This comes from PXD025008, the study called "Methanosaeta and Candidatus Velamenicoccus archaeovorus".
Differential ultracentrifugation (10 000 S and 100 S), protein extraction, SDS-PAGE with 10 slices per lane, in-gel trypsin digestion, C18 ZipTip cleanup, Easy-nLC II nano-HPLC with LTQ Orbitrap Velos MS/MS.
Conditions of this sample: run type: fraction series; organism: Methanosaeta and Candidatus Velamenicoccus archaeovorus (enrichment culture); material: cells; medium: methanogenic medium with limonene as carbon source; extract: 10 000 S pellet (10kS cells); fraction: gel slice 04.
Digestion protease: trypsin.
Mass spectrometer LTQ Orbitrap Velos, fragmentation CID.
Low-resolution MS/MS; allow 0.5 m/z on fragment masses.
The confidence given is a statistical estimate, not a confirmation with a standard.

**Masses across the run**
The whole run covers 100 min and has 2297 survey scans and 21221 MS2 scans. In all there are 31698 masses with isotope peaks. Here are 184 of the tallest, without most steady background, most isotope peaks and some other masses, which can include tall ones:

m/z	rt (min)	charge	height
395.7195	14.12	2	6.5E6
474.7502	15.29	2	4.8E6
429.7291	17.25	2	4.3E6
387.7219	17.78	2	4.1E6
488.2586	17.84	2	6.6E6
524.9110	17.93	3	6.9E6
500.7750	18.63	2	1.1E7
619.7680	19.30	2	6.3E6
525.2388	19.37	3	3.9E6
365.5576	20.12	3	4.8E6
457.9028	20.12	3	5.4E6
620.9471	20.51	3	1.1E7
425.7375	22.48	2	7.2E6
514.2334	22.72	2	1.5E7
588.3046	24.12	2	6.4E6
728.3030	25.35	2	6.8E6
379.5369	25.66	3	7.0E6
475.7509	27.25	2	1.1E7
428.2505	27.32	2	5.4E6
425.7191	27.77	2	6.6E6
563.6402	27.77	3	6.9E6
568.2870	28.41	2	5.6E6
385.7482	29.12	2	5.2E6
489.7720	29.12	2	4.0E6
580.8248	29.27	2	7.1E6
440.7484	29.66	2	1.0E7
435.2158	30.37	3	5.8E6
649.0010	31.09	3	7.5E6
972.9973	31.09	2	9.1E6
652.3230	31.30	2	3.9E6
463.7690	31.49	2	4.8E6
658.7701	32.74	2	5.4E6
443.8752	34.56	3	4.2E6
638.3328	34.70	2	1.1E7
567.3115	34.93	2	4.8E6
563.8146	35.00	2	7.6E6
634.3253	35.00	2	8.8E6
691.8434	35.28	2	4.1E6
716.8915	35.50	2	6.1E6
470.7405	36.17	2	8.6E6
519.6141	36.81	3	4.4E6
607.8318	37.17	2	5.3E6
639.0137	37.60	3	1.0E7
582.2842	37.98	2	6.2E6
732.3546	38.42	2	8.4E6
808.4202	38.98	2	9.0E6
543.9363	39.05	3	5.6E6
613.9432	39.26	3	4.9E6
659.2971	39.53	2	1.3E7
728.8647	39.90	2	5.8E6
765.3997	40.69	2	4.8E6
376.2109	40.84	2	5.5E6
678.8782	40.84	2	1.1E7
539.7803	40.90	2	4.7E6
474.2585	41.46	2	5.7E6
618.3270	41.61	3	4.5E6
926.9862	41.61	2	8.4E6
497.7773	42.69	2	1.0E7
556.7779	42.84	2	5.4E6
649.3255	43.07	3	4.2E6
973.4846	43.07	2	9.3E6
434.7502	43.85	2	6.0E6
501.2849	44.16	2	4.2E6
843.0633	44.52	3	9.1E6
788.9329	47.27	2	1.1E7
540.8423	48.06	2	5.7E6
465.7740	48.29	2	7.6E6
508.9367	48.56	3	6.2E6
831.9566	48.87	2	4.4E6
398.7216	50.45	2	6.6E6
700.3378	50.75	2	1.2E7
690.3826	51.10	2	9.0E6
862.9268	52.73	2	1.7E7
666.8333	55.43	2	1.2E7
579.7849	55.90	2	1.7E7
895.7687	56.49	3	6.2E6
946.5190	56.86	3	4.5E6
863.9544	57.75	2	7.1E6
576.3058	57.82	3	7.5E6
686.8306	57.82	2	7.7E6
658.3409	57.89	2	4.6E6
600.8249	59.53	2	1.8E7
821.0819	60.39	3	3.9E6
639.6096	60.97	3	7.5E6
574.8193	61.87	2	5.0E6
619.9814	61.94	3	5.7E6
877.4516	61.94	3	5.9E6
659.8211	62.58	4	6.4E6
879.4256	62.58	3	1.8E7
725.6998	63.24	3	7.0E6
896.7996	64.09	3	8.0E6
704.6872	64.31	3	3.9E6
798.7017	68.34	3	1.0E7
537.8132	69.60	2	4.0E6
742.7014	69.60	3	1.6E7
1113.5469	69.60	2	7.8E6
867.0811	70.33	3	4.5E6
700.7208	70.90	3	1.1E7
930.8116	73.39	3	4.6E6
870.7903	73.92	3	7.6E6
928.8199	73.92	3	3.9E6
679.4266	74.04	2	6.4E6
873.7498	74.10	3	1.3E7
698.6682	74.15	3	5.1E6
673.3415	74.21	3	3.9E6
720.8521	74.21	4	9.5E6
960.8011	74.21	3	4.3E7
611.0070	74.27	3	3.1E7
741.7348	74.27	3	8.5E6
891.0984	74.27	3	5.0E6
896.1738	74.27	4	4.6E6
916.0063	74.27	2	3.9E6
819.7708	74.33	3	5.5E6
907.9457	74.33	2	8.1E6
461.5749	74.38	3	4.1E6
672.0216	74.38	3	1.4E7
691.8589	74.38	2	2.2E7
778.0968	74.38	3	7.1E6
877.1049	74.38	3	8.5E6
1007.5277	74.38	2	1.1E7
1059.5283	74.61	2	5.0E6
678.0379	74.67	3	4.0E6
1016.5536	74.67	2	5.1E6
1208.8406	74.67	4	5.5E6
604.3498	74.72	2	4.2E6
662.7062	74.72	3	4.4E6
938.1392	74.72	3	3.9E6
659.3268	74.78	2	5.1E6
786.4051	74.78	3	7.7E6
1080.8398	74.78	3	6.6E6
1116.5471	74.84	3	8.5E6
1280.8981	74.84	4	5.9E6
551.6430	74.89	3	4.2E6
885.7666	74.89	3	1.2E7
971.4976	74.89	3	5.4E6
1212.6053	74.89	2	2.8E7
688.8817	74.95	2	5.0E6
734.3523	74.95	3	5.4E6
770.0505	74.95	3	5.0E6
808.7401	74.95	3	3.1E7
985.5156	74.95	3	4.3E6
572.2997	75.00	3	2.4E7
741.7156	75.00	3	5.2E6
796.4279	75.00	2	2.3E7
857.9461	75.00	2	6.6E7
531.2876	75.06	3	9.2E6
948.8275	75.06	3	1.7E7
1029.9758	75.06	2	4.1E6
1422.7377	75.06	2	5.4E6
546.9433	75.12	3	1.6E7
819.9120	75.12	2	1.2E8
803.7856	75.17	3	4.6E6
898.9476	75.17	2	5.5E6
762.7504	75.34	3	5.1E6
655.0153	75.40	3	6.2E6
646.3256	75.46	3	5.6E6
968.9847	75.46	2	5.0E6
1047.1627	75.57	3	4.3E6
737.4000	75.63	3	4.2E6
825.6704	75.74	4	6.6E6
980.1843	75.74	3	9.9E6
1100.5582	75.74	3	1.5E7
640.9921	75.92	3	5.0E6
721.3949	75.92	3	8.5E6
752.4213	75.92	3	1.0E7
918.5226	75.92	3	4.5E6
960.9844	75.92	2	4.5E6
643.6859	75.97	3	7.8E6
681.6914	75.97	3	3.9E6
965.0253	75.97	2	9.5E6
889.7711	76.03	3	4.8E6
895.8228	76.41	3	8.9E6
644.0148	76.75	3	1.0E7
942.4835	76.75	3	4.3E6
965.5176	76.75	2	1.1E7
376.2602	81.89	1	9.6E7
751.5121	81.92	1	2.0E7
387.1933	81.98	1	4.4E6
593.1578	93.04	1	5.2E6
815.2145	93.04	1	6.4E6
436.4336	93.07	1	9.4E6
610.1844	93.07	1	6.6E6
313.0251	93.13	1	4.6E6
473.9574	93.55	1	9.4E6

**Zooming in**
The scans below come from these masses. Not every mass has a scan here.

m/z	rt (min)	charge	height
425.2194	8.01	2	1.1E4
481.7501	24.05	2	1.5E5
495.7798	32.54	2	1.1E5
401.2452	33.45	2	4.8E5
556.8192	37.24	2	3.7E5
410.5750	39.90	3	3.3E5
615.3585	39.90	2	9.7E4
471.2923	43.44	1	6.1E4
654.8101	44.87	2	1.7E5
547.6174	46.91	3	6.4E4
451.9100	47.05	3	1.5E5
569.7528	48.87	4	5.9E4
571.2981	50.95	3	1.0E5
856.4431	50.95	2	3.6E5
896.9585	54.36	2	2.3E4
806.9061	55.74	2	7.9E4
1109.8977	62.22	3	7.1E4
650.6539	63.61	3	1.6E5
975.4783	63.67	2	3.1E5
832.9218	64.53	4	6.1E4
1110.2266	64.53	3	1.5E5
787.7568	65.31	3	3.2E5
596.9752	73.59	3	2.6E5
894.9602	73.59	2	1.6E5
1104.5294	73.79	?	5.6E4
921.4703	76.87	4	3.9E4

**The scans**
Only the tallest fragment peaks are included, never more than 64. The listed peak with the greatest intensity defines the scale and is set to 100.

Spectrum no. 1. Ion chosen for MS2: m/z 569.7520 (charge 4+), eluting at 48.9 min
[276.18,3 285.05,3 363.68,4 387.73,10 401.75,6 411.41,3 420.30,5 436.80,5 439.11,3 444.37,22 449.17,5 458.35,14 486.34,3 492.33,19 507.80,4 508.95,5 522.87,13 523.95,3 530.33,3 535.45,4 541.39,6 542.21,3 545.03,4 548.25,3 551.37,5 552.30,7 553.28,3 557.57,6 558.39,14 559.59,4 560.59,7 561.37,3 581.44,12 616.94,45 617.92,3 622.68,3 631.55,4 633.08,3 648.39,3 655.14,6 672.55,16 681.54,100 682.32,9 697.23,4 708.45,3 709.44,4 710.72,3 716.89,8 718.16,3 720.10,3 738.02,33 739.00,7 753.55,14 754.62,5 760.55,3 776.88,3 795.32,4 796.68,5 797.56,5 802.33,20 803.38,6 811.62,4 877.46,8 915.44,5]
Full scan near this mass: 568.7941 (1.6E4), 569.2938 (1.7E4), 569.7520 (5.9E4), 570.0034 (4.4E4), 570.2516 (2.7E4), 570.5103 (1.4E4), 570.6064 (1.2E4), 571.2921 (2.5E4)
Assigned peaks: 276.18 [y2+]; 458.35 [b8++]; 492.33 [y14+++]; 522.87 [b9++]; 558.39 [b10++]; 581.44 [y11++]; 616.94 [y12++]; 655.14 [b6+]; 672.55 [y13-H2O++]; 681.54 [y13++]; 716.89 [y19+++]; 738.02 [y14++]; 802.33 [b7+]; 803.38 [b7+ iso1]; 877.46 [y9+]; 915.44 [b8+]
Plausible peptides:
- GAEHEMFLEAFHPSSGASDEK 99%

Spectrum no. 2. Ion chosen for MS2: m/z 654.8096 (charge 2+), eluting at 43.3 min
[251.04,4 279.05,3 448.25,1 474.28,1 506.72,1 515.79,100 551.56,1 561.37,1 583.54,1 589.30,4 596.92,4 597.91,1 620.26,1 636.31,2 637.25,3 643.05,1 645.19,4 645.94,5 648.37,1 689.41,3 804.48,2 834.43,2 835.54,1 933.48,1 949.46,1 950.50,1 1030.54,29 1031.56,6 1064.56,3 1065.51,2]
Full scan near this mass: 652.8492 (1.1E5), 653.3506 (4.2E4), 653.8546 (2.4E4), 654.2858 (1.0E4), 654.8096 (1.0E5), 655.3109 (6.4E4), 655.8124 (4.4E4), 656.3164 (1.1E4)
Assigned peaks: 251.04 [a2+]; 279.05 [b2+]; 515.79 [y9++]; 589.30 [y10++]; 620.26 [b5+]; 645.94 [prec-H2O++]; 689.41 [y6+]; 804.48 [y7+]; 1030.54 [y9+]
Plausible peptides:
- MFPEDQAETLK 99%

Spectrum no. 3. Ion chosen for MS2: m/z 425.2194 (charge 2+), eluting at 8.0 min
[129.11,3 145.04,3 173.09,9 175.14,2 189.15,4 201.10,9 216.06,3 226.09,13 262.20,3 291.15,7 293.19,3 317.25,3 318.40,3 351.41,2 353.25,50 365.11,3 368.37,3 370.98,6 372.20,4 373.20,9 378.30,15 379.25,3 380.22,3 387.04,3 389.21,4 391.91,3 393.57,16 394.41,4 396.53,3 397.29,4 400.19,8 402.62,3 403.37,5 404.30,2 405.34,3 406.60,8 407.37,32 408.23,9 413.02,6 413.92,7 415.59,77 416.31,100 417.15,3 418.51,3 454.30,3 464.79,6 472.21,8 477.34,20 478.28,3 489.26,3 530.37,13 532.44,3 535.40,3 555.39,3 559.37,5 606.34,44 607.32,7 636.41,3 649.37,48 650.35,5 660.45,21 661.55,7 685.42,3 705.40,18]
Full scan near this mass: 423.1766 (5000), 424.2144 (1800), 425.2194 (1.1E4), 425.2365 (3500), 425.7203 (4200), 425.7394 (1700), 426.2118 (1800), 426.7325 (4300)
Assigned peaks: 129.11 [y1-H2O+]; 145.04 [b2+]; 226.09 [b3-H2O+]; 291.15 [y3+]; 353.25 [y7++]; 373.20 [b4+]; 378.30 [y4+]; 379.25 [y4+ iso1]; 416.31 [prec-H2O++]; 454.30 [b5-H2O+]; 472.21 [b5+]; 477.34 [y5+]; 478.28 [y5+ iso1]; 559.37 [b6+]; 606.34 [y6+]; 607.32 [y6+ iso1]; 685.42 [b8-H2O+]; 705.40 [y7+]
Plausible peptides:
- GSVEVSGSK 99%

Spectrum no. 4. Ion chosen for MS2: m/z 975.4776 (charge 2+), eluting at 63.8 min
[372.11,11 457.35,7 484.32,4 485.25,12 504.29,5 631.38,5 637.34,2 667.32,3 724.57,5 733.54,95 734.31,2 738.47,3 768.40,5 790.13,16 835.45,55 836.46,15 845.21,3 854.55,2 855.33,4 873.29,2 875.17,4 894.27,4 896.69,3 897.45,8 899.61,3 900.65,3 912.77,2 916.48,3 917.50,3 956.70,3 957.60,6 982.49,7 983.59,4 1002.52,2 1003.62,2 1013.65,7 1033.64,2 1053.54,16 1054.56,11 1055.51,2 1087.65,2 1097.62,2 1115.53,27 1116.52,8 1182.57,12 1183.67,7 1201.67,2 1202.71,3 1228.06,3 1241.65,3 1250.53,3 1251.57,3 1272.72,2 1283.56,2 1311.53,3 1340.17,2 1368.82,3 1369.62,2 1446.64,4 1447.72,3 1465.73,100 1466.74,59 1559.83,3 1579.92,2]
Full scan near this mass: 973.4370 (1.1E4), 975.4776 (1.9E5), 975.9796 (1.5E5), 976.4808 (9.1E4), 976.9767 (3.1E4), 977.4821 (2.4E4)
Assigned peaks: 372.11 [b3+]; 457.35 [a4+]; 485.25 [b4+]; 504.29 [y4+]; 667.32 [y5+]; 733.54 [y13++]; 738.47 [y6+]; 768.40 [b7+]; 790.13 [y14++]; 835.45 [y7+]; 836.46 [y7+ iso1]; 854.55 [y15++]; 897.45 [b8+]; 982.49 [y8+]; 983.59 [y8+ iso1]; 1053.54 [y9+]; 1054.56 [y9+ iso1]; 1097.62 [b10-H2O+]; 1115.53 [b10+]; 1116.52 [b10+ iso1]; 1182.57 [y10+]; 1183.67 [y10+ iso1]; 1283.56 [b12+]; 1446.64 [b13+]; 1465.73 [y13+]; 1466.74 [y13+ iso1]; 1559.83 [b14+]
Plausible peptides:
- LEEIPGEEAFPAYLESR 99%

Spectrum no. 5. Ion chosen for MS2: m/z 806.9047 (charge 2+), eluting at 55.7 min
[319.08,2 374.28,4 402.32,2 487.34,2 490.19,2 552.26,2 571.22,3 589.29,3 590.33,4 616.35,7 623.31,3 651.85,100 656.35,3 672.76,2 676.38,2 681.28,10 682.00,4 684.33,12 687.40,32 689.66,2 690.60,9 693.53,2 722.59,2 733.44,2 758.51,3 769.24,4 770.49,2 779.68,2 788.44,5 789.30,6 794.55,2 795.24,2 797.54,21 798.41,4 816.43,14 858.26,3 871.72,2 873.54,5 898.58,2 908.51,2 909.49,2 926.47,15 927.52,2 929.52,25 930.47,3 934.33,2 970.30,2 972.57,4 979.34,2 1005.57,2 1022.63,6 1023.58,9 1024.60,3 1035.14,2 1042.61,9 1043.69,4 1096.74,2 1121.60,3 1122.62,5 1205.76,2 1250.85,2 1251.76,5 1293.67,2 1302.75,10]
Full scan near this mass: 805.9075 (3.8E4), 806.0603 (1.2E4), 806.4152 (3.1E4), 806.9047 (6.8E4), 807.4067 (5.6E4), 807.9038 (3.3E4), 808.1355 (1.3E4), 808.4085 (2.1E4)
Assigned peaks: 571.22 [b4+]; 590.33 [y6+]; 651.85 [y12++]; 656.35 [a5+]; 684.33 [b5+]; 687.40 [y7+]; 733.44 [y13++]; 797.54 [b6+]; 816.43 [y8+]; 908.51 [b7-H2O+]; 926.47 [b7+]; 927.52 [b7+ iso1]; 929.52 [y9+]; 930.47 [y9+ iso1]; 1005.57 [b8-H2O+]; 1023.58 [b8+]; 1042.61 [y10+]; 1043.69 [y10+ iso1]; 1302.75 [y12+]
Plausible peptides:
- FYPYIIEPSGGVDR 99%

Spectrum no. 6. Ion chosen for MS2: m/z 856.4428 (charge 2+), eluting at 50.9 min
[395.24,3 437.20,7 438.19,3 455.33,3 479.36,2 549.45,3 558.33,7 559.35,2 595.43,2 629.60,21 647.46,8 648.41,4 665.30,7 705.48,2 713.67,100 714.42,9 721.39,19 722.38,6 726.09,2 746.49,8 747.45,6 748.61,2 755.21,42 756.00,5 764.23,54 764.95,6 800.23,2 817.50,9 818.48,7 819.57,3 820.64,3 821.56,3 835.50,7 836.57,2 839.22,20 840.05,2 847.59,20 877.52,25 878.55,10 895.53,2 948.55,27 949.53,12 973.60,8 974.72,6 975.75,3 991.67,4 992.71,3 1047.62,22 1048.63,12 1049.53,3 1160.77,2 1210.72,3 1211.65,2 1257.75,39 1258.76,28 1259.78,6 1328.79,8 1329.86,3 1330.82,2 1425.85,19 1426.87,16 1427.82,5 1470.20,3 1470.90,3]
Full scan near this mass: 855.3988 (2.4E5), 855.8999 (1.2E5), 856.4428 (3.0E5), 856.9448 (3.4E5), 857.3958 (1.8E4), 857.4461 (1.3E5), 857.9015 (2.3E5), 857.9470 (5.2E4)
Assigned peaks: 395.24 [y3+]; 437.20 [b5-H2O+]; 455.33 [b5+]; 558.33 [y4+]; 559.35 [y4+ iso1]; 629.60 [y11++]; 647.46 [b7-H2O+]; 713.67 [y13++]; 721.39 [y5+]; 722.38 [y5+ iso1]; 746.49 [b8-H2O+]; 755.21 [y14-H2O++]; 764.23 [y14++]; 817.50 [b9-H2O+]; 835.50 [b9+]; 836.57 [b9+ iso1]; 847.59 [prec-H2O++]; 877.52 [y7+]; 878.55 [y7+ iso1]; 948.55 [y8+]; 949.53 [y8+ iso1]; 973.60 [b11-H2O+]; 991.67 [b11+]; 992.71 [b11+ iso1]; 1047.62 [y9+]; 1048.63 [y9+ iso1]; 1257.75 [y11+]; 1258.76 [y11+ iso1]; 1328.79 [y12+]; 1329.86 [y12+ iso1]; 1425.85 [y13+]; 1426.87 [y13+ iso1]
Plausible peptides:
- ANTPAPIVAGVYYGYR 99%

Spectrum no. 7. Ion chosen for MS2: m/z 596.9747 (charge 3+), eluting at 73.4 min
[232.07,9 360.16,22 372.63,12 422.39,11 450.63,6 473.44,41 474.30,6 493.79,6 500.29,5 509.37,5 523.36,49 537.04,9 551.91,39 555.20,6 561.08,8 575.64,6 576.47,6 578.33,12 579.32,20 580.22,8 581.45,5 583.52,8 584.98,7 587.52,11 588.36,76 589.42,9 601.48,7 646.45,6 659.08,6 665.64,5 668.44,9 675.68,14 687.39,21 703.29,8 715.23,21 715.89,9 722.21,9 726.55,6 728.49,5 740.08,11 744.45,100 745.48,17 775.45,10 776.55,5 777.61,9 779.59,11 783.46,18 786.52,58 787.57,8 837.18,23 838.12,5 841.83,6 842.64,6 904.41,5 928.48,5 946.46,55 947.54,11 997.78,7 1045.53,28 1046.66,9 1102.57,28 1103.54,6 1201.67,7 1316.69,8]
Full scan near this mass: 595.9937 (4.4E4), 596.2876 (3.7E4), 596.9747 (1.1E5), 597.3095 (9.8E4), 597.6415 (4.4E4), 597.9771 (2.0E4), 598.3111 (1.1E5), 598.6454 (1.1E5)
Assigned peaks: 232.07 [y2+]; 360.16 [y3+]; 422.39 [y8++]; 473.44 [y4+]; 474.30 [y4+ iso1]; 523.36 [b9++]; 551.91 [b10++]; 555.20 [b5+]; 588.36 [y5+]; 589.42 [y5+ iso1]; 601.48 [b11++]; 659.08 [b12++]; 668.44 [b6+]; 687.39 [y6+]; 715.23 [b13++]; 744.45 [y7+]; 745.48 [y7+ iso1]; 779.59 [b14++]; 783.46 [b7+]; 928.48 [b8-H2O+]; 946.46 [b8+]; 947.54 [b8+ iso1]; 1045.53 [b9+]; 1046.66 [b9+ iso1]; 1102.57 [b10+]; 1201.67 [b11+]; 1316.69 [b12+]
Plausible peptides:
- TPQDLLDYVGVDIQGR 99%

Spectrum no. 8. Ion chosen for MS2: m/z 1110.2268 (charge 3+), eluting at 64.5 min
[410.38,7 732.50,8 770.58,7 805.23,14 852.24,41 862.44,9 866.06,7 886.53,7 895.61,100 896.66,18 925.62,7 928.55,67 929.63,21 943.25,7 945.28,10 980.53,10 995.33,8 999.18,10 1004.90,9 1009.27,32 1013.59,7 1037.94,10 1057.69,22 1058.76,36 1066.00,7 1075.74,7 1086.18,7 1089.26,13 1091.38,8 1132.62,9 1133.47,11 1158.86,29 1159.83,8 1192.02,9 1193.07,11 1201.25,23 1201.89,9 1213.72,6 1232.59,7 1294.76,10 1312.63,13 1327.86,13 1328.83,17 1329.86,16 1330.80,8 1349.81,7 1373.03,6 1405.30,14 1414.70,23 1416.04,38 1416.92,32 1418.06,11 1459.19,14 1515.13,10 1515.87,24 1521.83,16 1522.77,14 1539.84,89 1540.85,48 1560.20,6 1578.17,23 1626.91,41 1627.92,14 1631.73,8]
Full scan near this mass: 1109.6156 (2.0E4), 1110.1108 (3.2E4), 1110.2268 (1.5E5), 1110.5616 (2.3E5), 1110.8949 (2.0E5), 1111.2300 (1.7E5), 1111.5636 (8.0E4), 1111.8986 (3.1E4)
Assigned peaks: 732.50 [y6+]; 805.23 [b18-H2O++]; 852.24 [y16++]; 862.44 [b19++]; 895.61 [y17++]; 928.55 [y8+]; 929.63 [y8+ iso1]; 945.28 [y18++]; 980.53 [y19++]; 1009.27 [y20++]; 1013.59 [b11+]; 1057.69 [y9+]; 1058.76 [y21++]; 1086.18 [b24++]; 1158.86 [y23++]; 1201.25 [b26++]; 1213.72 [b13+]; 1294.76 [b14-H2O+]; 1312.63 [b14+]; 1349.81 [b29++]; 1373.03 [y28++]; 1459.19 [y30++]; 1515.13 [y31++]; 1539.84 [b17+]; 1540.85 [b17+ iso1]; 1578.17 [b33++]; 1626.91 [b18+]; 1627.92 [b18+ iso1]
Plausible peptides:
- AEVLN[+0.9840]GGQGSVSIVGAVSPAGGDFTEPVTQNTLR 85%
- another sequence or form 15%

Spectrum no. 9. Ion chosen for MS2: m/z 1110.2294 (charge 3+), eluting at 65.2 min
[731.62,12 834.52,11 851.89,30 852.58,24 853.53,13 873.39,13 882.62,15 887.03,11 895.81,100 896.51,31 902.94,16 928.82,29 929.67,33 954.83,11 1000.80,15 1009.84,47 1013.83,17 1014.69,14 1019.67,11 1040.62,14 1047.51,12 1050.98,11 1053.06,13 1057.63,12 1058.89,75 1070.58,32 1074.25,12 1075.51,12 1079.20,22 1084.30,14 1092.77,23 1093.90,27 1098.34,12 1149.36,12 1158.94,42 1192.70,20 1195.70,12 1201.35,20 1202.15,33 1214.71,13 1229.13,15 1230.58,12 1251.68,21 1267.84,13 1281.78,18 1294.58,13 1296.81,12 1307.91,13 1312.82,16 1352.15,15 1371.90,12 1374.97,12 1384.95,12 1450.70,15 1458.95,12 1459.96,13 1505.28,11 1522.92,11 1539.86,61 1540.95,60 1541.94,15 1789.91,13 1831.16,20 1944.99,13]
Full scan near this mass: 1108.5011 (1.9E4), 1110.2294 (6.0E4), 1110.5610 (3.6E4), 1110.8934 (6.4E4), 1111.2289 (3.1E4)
The same precursor as scan 8. Recurring here: that scan's b14+, b17+, b26++, y8+, y9+, y17++, y21++ and y30++.
Assigned peaks: 895.81 [y17++]; 896.51 [b10-H2O+]; 928.82 [y8+]; 1013.83 [b11+]; 1057.63 [y9+]; 1058.89 [y21++]; 1158.94 [y10+ or y23++]; 1201.35 [b26++]; 1312.82 [b14+]; 1458.95 [y30++]; 1459.96 [y13-H2O+]; 1539.86 [b17+]; 1540.95 [b17+ iso1]
Plausible peptides:
- AEVLN[+0.9840]GGQGSVSIVGAVSPAGGDFTEPVTQNTLR 75%
- another sequence or form 25%

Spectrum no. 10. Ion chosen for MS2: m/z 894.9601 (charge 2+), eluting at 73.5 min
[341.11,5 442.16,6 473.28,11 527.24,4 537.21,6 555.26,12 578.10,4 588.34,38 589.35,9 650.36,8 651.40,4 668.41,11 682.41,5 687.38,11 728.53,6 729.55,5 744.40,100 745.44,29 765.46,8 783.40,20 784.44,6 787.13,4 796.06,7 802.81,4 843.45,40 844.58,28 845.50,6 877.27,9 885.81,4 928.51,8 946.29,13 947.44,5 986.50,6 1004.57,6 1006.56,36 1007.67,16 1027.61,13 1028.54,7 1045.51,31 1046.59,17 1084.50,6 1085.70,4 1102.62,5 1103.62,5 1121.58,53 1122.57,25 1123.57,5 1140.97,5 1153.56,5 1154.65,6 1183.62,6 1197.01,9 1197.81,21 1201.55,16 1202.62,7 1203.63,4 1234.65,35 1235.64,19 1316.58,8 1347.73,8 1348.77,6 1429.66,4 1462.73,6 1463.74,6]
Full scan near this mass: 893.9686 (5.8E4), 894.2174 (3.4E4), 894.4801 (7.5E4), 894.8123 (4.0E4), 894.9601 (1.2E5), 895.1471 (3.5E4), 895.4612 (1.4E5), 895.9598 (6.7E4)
The same neutral mass as scan 7, in a different charge state and at about the same time. Shared peaks include scan 7's b9+, b10+, b11+, b12+, y4+, y5+, y6+ and y7+.
Assigned peaks: 442.16 [b4+]; 473.28 [y4+]; 527.24 [a5+]; 537.21 [b5-H2O+]; 555.26 [b5+]; 588.34 [y5+]; 589.35 [y5+ iso1]; 650.36 [b6-H2O+]; 668.41 [b6+]; 687.38 [y6+]; 744.40 [y7+]; 745.44 [y7+ iso1]; 765.46 [b7-H2O+]; 783.40 [b7+]; 784.44 [b7+ iso1]; 796.06 [y14++]; 843.45 [y8+]; 928.51 [b8-H2O+]; 1006.56 [y9+]; 1007.67 [y9+ iso1]; 1027.61 [b9-H2O+]; 1045.51 [b9+]; 1046.59 [b9+ iso1]; 1084.50 [b10-H2O+]; 1085.70 [b10-H2O+ iso1]; 1102.62 [b10+]; 1121.58 [y10+]; 1122.57 [y10+ iso1]; 1183.62 [b11-H2O+]; 1201.55 [b11+]; 1202.62 [b11+ iso1]; 1234.65 [y11+]; 1235.64 [y11+ iso1]; 1316.58 [b12+]; 1347.73 [y12+]; 1348.77 [y12+ iso1]; 1429.66 [b13+]; 1462.73 [y13+]; 1463.74 [y13+ iso1]
Plausible peptides:
- TPQDLLDYVGVDIQGR 99%

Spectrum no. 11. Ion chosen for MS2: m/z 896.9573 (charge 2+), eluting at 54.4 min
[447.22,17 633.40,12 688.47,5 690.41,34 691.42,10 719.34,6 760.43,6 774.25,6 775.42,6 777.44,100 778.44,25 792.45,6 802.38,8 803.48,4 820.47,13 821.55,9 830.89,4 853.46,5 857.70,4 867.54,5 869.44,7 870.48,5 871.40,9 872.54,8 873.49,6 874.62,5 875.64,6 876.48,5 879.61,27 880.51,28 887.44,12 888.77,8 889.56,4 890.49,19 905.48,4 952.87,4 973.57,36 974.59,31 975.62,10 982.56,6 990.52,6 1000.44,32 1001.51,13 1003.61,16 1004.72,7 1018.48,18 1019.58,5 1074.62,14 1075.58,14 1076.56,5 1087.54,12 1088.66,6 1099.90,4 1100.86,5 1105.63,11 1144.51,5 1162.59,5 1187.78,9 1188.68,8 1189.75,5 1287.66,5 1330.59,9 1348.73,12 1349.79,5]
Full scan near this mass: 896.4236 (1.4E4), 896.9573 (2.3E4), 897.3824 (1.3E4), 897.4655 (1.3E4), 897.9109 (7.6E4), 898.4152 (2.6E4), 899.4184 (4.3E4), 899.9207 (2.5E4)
Assigned peaks: 688.47 [y6+]; 719.34 [b6+]; 775.42 [y7+]; 792.45 [a7+]; 802.38 [b7-H2O+]; 820.47 [b7+]; 821.55 [b7+ iso1]; 973.57 [y9+]; 990.52 [a9+]; 1018.48 [b9+]; 1019.58 [b9+ iso1]; 1074.62 [y10+]; 1087.54 [b10-H2O+]; 1088.66 [b10-H2O+ iso1]; 1105.63 [b10+]; 1187.78 [y11+]; 1188.68 [y11+ iso1]
Plausible peptides:
- EYDVVLTPTSPTPAFR 90%

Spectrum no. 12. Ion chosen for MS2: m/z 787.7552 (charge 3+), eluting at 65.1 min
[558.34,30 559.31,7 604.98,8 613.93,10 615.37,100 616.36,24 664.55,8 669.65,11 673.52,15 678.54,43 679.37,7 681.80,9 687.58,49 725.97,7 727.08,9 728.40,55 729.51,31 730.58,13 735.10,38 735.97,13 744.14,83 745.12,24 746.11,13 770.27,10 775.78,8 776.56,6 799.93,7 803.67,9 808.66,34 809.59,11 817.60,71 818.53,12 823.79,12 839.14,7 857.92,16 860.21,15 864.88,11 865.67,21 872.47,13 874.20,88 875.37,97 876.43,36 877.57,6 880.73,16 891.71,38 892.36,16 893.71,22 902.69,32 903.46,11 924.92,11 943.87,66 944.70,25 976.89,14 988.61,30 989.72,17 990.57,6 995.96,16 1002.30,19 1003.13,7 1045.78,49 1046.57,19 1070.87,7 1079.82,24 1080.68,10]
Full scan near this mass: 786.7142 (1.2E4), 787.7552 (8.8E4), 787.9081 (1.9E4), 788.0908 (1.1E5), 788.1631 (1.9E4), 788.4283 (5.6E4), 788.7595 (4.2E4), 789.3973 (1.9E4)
Assigned peaks: 558.34 [y6+]; 604.98 [b12-H2O++]; 613.93 [b12++]; 615.37 [y7+]; 616.36 [y7+ iso1]; 687.58 [b13++]; 728.40 [y8+]; 729.51 [y8+ iso1]; 735.10 [y21+++ or b14-H2O++]; 744.14 [b14++]; 817.60 [b15++]; 872.47 [b8+]; 874.20 [b16++]; 875.37 [y9+]; 876.43 [y9+ iso1]; 880.73 [y17++]; 902.69 [b17++]; 988.61 [y10+]; 989.72 [y10+ iso1]; 1002.30 [y19++]; 1045.78 [y20++]; 1079.82 [b21++]
Plausible peptides:
- TGLSDQNRPLGSFIFIGPTGVGK 99%

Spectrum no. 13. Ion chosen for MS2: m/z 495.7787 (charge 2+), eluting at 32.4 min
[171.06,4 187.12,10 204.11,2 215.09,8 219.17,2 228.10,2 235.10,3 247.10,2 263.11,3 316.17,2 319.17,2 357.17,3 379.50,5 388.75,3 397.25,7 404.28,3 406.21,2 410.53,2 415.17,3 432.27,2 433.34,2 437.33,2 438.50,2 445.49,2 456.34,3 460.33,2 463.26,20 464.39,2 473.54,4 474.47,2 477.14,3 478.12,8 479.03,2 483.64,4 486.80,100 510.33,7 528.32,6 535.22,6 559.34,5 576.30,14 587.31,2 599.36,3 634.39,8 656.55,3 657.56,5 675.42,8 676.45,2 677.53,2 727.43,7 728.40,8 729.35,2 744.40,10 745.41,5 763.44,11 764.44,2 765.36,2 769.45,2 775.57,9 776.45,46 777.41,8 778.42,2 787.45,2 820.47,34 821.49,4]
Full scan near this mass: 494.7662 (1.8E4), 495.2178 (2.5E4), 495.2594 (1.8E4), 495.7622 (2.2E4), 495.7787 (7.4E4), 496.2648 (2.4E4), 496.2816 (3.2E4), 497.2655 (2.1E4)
Assigned peaks: 187.12 [a2+ or y2-NH3+]; 204.11 [y2+]; 215.09 [b2+]; 316.17 [b3+]; 319.17 [y3+]; 388.75 [y8++]; 397.25 [b4-H2O+]; 406.21 [y4+]; 463.26 [y5+]; 464.39 [y5+ iso1]; 486.80 [prec-H2O++]; 510.33 [b5-H2O+]; 528.32 [b5+]; 559.34 [y6-NH3+]; 576.30 [y6+]; 675.42 [y7+]; 676.45 [y7+ iso1]; 776.45 [y8+]; 777.41 [y8+ iso1]; 787.45 [b8+]
Plausible peptides:
- TLTVLGSN[+0.9840]GK 99%

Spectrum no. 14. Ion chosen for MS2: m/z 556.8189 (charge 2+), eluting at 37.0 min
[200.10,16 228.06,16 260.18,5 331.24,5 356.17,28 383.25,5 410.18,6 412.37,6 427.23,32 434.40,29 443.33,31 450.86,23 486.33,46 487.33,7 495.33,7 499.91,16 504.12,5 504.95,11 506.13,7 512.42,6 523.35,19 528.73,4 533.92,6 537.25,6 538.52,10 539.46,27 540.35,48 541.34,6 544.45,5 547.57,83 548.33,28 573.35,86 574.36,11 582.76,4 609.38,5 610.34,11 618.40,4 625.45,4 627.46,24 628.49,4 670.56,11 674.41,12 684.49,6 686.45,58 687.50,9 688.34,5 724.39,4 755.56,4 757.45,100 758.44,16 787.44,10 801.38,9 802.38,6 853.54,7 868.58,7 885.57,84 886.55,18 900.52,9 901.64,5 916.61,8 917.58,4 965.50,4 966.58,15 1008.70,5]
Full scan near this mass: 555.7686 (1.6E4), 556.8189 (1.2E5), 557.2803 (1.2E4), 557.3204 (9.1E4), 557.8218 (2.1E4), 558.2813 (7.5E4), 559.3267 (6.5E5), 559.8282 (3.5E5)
Assigned peaks: 200.10 [a2+]; 228.06 [b2+]; 260.18 [y2+]; 356.17 [b3+]; 410.18 [b4-NH3+]; 427.23 [b4+]; 434.40 [y8-H2O++]; 443.33 [y8++]; 486.33 [y4+]; 487.33 [y4+ iso1]; 499.91 [y9++]; 512.42 [a5+]; 523.35 [b5-NH3+]; 540.35 [b5+]; 541.34 [b5+ iso1]; 547.57 [prec-H2O++]; 573.35 [y5+]; 574.36 [y5+ iso1]; 609.38 [b6-H2O+]; 610.34 [b6-NH3+]; 627.46 [b6+]; 628.49 [b6+ iso1]; 686.45 [y6+]; 687.50 [y6+ iso1]; 724.39 [b7+]; 757.45 [y7+]; 758.44 [y7+ iso1]; 853.54 [b8+]; 868.58 [y8-NH3+]; 885.57 [y8+]; 886.55 [y8+ iso1]; 966.58 [b9+]
Plausible peptides:
- NLQALSPEIK 99%

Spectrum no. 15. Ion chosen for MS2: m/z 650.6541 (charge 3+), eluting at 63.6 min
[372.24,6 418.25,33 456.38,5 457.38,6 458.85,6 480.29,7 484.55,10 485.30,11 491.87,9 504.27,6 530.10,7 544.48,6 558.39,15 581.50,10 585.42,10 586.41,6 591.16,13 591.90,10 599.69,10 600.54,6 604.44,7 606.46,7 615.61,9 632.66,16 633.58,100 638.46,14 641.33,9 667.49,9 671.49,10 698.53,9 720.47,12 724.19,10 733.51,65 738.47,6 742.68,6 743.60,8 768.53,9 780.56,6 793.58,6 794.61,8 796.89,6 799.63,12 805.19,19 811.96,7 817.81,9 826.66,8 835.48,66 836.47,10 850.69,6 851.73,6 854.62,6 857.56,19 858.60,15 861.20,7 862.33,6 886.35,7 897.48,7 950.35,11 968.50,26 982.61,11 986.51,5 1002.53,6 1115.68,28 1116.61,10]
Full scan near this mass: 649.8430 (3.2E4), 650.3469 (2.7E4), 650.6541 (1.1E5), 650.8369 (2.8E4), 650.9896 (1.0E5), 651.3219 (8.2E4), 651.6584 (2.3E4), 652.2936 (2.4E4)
The same neutral mass as scan 4, in a different charge state and at about the same time. Recurring here: that scan's b10+, y4+, y5+, y6+, y7+, y8+, y13++ and y15++.
Assigned peaks: 372.24 [b3+]; 418.25 [y7++]; 485.30 [b4+]; 491.87 [y8++]; 504.27 [y4+]; 558.39 [b10++]; 591.90 [y10++]; 633.58 [b12-H2O++]; 667.49 [y5+]; 720.47 [y6-H2O+]; 733.51 [y13++]; 738.47 [y6+]; 768.53 [b7+]; 780.56 [b14++]; 835.48 [y7+]; 836.47 [y7+ iso1]; 854.62 [y15++]; 897.48 [b8+]; 968.50 [b9+]; 982.61 [y8+]; 1115.68 [b10+]; 1116.61 [b10+ iso1]
Plausible peptides:
- LEEIPGEEAFPAYLESR 99%

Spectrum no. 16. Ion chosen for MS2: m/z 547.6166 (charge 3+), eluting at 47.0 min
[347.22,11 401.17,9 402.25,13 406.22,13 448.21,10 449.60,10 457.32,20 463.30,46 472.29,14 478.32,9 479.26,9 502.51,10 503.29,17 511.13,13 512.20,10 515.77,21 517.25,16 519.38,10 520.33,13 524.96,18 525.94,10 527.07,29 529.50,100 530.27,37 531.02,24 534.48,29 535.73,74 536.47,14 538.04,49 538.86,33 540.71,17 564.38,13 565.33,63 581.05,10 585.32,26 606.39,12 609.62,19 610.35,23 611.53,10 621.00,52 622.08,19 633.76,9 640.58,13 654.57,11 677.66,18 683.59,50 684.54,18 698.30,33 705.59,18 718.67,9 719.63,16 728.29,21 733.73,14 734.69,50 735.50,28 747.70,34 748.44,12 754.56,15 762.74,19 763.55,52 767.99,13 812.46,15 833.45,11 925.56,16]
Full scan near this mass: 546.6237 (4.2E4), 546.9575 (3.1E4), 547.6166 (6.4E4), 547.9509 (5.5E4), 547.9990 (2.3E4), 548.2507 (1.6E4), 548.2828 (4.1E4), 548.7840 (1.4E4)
Assigned peaks: 402.25 [y3+]; 457.32 [b8++]; 472.29 [y7++]; 564.38 [y9++]; 565.33 [y4+]; 585.32 [b5+]; 698.30 [b6+]; 728.29 [y5+]; 812.46 [b7+]
Plausible peptides:
- RIEDALNTYYQVR 99%

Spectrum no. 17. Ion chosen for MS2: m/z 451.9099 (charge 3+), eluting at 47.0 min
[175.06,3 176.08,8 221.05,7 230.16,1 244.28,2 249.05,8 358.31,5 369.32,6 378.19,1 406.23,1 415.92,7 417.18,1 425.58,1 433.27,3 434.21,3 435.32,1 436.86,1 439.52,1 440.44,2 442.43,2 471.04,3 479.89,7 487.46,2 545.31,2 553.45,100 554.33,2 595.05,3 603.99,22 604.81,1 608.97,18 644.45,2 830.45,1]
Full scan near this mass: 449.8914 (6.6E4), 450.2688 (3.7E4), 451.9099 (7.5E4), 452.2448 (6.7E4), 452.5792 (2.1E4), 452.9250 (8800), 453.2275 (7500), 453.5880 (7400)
Assigned peaks: 175.06 [y1+]; 221.05 [a2+]; 249.05 [b2+]; 358.31 [y6++]; 415.92 [y7++]; 479.89 [y8++]; 553.45 [y9++]; 603.99 [y10++]; 830.45 [y7+]
Plausible peptides:
- FTFQDVEAIKR 99%

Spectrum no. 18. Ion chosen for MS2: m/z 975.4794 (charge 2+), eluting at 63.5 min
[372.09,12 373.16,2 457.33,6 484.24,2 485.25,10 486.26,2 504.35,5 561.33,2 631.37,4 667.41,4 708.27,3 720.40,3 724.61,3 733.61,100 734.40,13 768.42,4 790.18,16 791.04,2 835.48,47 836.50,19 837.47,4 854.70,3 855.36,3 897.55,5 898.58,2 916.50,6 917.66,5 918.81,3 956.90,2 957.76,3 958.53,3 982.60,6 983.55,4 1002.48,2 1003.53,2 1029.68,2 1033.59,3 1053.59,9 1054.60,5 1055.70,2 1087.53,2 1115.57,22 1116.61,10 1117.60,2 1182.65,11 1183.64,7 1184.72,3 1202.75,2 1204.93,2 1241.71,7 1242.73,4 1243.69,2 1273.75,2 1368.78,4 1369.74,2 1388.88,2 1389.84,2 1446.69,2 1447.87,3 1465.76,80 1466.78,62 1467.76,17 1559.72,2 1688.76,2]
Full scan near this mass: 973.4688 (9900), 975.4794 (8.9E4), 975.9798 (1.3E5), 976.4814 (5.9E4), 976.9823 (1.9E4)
The same precursor as scan 4 and at about the same time. Shared peaks include that scan's y7+, y8+, y9+, y10+, y13+, y13++, y14++ and y15++.
Assigned peaks: 372.09 [b3+]; 457.33 [a4+]; 485.25 [b4+]; 504.35 [y4+]; 667.41 [y5+]; 720.40 [y6-H2O+]; 733.61 [y13++]; 768.42 [b7+]; 790.18 [y14++]; 835.48 [y7+]; 836.50 [y7+ iso1]; 854.70 [y15++]; 897.55 [b8+]; 898.58 [b8+ iso1]; 982.60 [y8+]; 983.55 [y8+ iso1]; 1053.59 [y9+]; 1054.60 [y9+ iso1]; 1115.57 [b10+]; 1116.61 [b10+ iso1]; 1182.65 [y10+]; 1183.64 [y10+ iso1]; 1368.78 [y12+]; 1369.74 [y12+ iso1]; 1446.69 [b13+]; 1447.87 [y13-H2O+]; 1465.76 [y13+]; 1466.78 [y13+ iso1]; 1559.72 [b14+]; 1688.76 [b15+]
Plausible peptides:
- LEEIPGEEAFPAYLESR 99%

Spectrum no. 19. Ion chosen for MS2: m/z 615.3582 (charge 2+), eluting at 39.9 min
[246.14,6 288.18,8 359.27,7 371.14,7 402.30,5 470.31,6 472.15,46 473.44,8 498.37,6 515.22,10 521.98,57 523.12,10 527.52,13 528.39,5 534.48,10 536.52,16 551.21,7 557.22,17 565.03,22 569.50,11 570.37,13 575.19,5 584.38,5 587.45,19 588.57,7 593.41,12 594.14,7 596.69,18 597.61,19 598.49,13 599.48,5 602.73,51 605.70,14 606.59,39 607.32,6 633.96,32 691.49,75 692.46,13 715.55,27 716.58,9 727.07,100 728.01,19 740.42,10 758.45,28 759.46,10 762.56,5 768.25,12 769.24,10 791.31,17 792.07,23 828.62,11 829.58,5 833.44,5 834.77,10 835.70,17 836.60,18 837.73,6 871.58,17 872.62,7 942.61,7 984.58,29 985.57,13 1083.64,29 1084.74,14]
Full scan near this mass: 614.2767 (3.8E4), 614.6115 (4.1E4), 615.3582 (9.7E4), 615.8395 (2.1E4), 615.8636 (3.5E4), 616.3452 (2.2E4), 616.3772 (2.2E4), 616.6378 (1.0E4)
Assigned peaks: 246.14 [y2+]; 288.18 [b3+]; 359.27 [y3+]; 402.30 [b4+]; 472.15 [y8++]; 498.37 [b5-NH3+]; 515.22 [b5+]; 536.52 [y9++]; 565.03 [y10++]; 570.37 [y5-NH3+]; 587.45 [y5+]; 588.57 [y5+ iso1]; 606.59 [prec-H2O++]; 715.55 [y6+]; 716.58 [y6+ iso1]; 740.42 [b7-H2O+]; 758.45 [b7+]; 759.46 [b7+ iso1]; 828.62 [y7+]; 829.58 [y7+ iso1]; 871.58 [b8+]; 872.62 [b8+ iso1]; 942.61 [y8+]; 984.58 [b9+]; 985.57 [b9+ iso1]; 1083.64 [b10+]; 1084.74 [b10+ iso1]
Plausible peptides:
- TGENLKDILVK 99%

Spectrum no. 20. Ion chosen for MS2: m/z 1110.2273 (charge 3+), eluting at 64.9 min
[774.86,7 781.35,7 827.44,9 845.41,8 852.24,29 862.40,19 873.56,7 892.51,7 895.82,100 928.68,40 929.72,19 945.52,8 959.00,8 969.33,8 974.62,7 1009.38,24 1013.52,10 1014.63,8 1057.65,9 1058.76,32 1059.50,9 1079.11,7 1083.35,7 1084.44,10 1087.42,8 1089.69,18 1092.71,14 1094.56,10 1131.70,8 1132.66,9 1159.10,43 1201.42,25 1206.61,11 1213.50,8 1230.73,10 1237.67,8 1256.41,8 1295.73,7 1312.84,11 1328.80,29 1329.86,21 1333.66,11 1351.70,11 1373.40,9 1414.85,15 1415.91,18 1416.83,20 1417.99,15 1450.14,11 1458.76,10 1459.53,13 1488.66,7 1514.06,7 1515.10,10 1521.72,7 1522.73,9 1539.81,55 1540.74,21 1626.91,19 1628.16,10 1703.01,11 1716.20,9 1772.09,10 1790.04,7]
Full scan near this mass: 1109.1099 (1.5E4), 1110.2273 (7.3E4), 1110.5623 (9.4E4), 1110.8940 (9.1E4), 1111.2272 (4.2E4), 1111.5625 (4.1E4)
Same precursor as scan 8 and at about the same time. The peaks in common include scan 8's b26++, y8+, y9+, y16++, y17++, y20++, y21++ and y30++.
Assigned peaks: 827.44 [b9+]; 852.24 [y16++]; 895.82 [y17++]; 928.68 [y8+]; 929.72 [y8+ iso1]; 1009.38 [y20++]; 1013.52 [b11+]; 1057.65 [y9+]; 1058.76 [y21++]; 1201.42 [b26++]; 1295.73 [b14-NH3+]; 1312.84 [b14+]; 1458.76 [y30++]; 1539.81 [b17+]; 1540.74 [b17+ iso1]; 1626.91 [b18+]; 1703.01 [y16+]; 1790.04 [y17+]
Plausible peptides:
- AEVLN[+0.9840]GGQGSVSIVGAVSPAGGDFTEPVTQNTLR 85%
- AEVLNGGQ[+0.9840]GSVSIVGAVSPAGGDFTEPVTQNTLR 5%
Same sequence; the site is what is uncertain.

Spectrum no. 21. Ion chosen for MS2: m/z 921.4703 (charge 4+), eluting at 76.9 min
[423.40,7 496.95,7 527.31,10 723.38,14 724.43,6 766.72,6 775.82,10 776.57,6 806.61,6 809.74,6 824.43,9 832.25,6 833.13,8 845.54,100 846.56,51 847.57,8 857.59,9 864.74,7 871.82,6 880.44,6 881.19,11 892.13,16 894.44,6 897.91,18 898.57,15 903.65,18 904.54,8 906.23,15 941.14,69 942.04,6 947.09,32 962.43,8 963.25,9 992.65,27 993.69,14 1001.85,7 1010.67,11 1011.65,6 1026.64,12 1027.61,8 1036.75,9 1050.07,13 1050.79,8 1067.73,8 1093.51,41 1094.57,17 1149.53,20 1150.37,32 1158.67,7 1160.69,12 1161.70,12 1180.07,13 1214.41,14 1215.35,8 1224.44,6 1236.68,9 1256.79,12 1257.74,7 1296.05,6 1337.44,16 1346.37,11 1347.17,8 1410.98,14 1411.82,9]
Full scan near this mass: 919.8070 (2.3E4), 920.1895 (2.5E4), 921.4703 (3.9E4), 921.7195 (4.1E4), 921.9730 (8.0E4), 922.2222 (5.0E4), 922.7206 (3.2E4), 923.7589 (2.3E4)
Assigned peaks: 423.40 [y7++]; 496.95 [y8++]; 527.31 [b6+]; 723.38 [b8+]; 724.43 [b8+ iso1]; 775.82 [b17++]; 824.43 [b9+]; 845.54 [y7+]; 846.56 [y7+ iso1]; 880.44 [y14++]; 906.23 [b19++]; 962.43 [b20++]; 992.65 [y8+]; 993.69 [y8+ iso1]; 1010.67 [y16++]; 1026.64 [b11+]; 1027.61 [b11+ iso1]; 1093.51 [b22++ or y9+]; 1149.53 [b23++]; 1214.41 [b24++]; 1224.44 [y21++]; 1236.68 [b13+]; 1256.79 [y10+]; 1257.74 [y10+ iso1]; 1346.37 [b26++]
Plausible peptides:
- SVGPADPVTSDPLGGEALM[+15.9949]IFNIEYTFPIVEFIK 90%

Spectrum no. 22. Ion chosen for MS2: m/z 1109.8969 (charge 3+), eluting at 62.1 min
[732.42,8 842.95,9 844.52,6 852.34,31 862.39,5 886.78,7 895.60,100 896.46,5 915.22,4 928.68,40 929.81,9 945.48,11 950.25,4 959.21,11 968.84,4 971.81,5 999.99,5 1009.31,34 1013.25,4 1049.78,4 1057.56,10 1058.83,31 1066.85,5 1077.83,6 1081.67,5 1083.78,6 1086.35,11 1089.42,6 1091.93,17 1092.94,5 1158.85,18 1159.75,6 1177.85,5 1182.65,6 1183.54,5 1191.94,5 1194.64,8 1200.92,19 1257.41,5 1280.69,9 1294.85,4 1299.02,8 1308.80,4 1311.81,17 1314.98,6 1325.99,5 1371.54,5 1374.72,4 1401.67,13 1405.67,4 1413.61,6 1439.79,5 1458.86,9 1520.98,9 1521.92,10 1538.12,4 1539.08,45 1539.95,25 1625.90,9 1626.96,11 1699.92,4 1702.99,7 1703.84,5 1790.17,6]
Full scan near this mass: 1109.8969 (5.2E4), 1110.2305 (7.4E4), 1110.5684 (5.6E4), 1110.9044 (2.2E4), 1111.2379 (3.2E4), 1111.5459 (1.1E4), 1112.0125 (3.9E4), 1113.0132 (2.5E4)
Compared with scan 8, this peptide measures about 0.99 Da lighter. Shared peaks include scan 8's b26++, y6+, y8+, y9+, y16++, y17++, y20++ and y21++.
Assigned peaks: 732.42 [y6+]; 852.34 [y16++]; 895.60 [y17++]; 928.68 [y8+]; 929.81 [y8+ iso1]; 1009.31 [y20++]; 1057.56 [y9+]; 1058.83 [y21++]; 1081.67 [b12-H2O+]; 1158.85 [y10+ or y23++]; 1194.64 [b13-H2O+]; 1200.92 [b26++]; 1294.85 [b14-NH3+]; 1299.02 [b28++]; 1311.81 [b14+]; 1401.67 [y29++]; 1439.79 [b16+]; 1520.98 [b32++ or b17-H2O+]; 1521.92 [b17-NH3+]; 1539.08 [b17+]; 1539.95 [b17+ iso1]; 1625.90 [b18+]; 1626.96 [b18+ iso1]; 1702.99 [y16+]; 1703.84 [y16+ iso1]; 1790.17 [y17+]
Plausible peptides:
- AEVLNGGQGSVSIVGAVSPAGGDFTEPVTQNTLR 90%

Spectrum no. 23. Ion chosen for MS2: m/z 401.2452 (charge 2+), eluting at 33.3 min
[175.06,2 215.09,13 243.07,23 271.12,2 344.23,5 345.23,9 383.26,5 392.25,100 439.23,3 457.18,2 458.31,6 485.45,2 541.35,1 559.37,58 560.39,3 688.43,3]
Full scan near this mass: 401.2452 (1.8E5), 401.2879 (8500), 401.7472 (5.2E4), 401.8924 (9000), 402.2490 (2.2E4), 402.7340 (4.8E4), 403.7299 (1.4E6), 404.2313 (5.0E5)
Assigned peaks: 175.06 [y1+]; 215.09 [a2+]; 243.07 [b2+]; 344.23 [b3+]; 345.23 [y3+]; 392.25 [prec-H2O++]; 439.23 [b4-H2O+]; 457.18 [b4+]; 458.31 [y4+]; 541.35 [y5-H2O+]; 559.37 [y5+]; 560.39 [y5+ iso1]; 688.43 [y6+]
Plausible peptides:
- LETLGLR 99%

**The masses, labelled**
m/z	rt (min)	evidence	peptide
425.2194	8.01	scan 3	GSVEVSGSK
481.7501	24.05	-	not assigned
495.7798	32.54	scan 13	TLTVLGSN[+0.9840]GK
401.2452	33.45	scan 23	LETLGLR
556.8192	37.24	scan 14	NLQALSPEIK
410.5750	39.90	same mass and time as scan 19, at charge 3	TGENLKDILVK
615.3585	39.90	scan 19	TGENLKDILVK
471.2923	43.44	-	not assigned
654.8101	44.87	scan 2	MFPEDQAETLK
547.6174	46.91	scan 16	RIEDALNTYYQVR
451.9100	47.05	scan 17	FTFQDVEAIKR
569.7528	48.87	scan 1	GAEHEMFLEAFHPSSGASDEK
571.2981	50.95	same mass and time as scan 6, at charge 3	ANTPAPIVAGVYYGYR
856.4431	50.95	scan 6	ANTPAPIVAGVYYGYR
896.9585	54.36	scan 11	EYDVVLTPTSPTPAFR
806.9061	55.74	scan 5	FYPYIIEPSGGVDR
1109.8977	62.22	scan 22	AEVLNGGQGSVSIVGAVSPAGGDFTEPVTQNTLR
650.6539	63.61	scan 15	LEEIPGEEAFPAYLESR
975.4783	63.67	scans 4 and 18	LEEIPGEEAFPAYLESR
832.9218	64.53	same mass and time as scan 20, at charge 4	AEVLN[+0.9840]GGQGSVSIVGAVSPAGGDFTEPVTQNTLR (site uncertain)
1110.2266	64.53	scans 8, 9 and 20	AEVLN[+0.9840]GGQGSVSIVGAVSPAGGDFTEPVTQNTLR
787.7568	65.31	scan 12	TGLSDQNRPLGSFIFIGPTGVGK
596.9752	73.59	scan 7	TPQDLLDYVGVDIQGR
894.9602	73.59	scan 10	TPQDLLDYVGVDIQGR
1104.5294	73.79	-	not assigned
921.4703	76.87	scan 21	SVGPADPVTSDPLGGEALM[+15.9949]IFNIEYTFPIVEFIK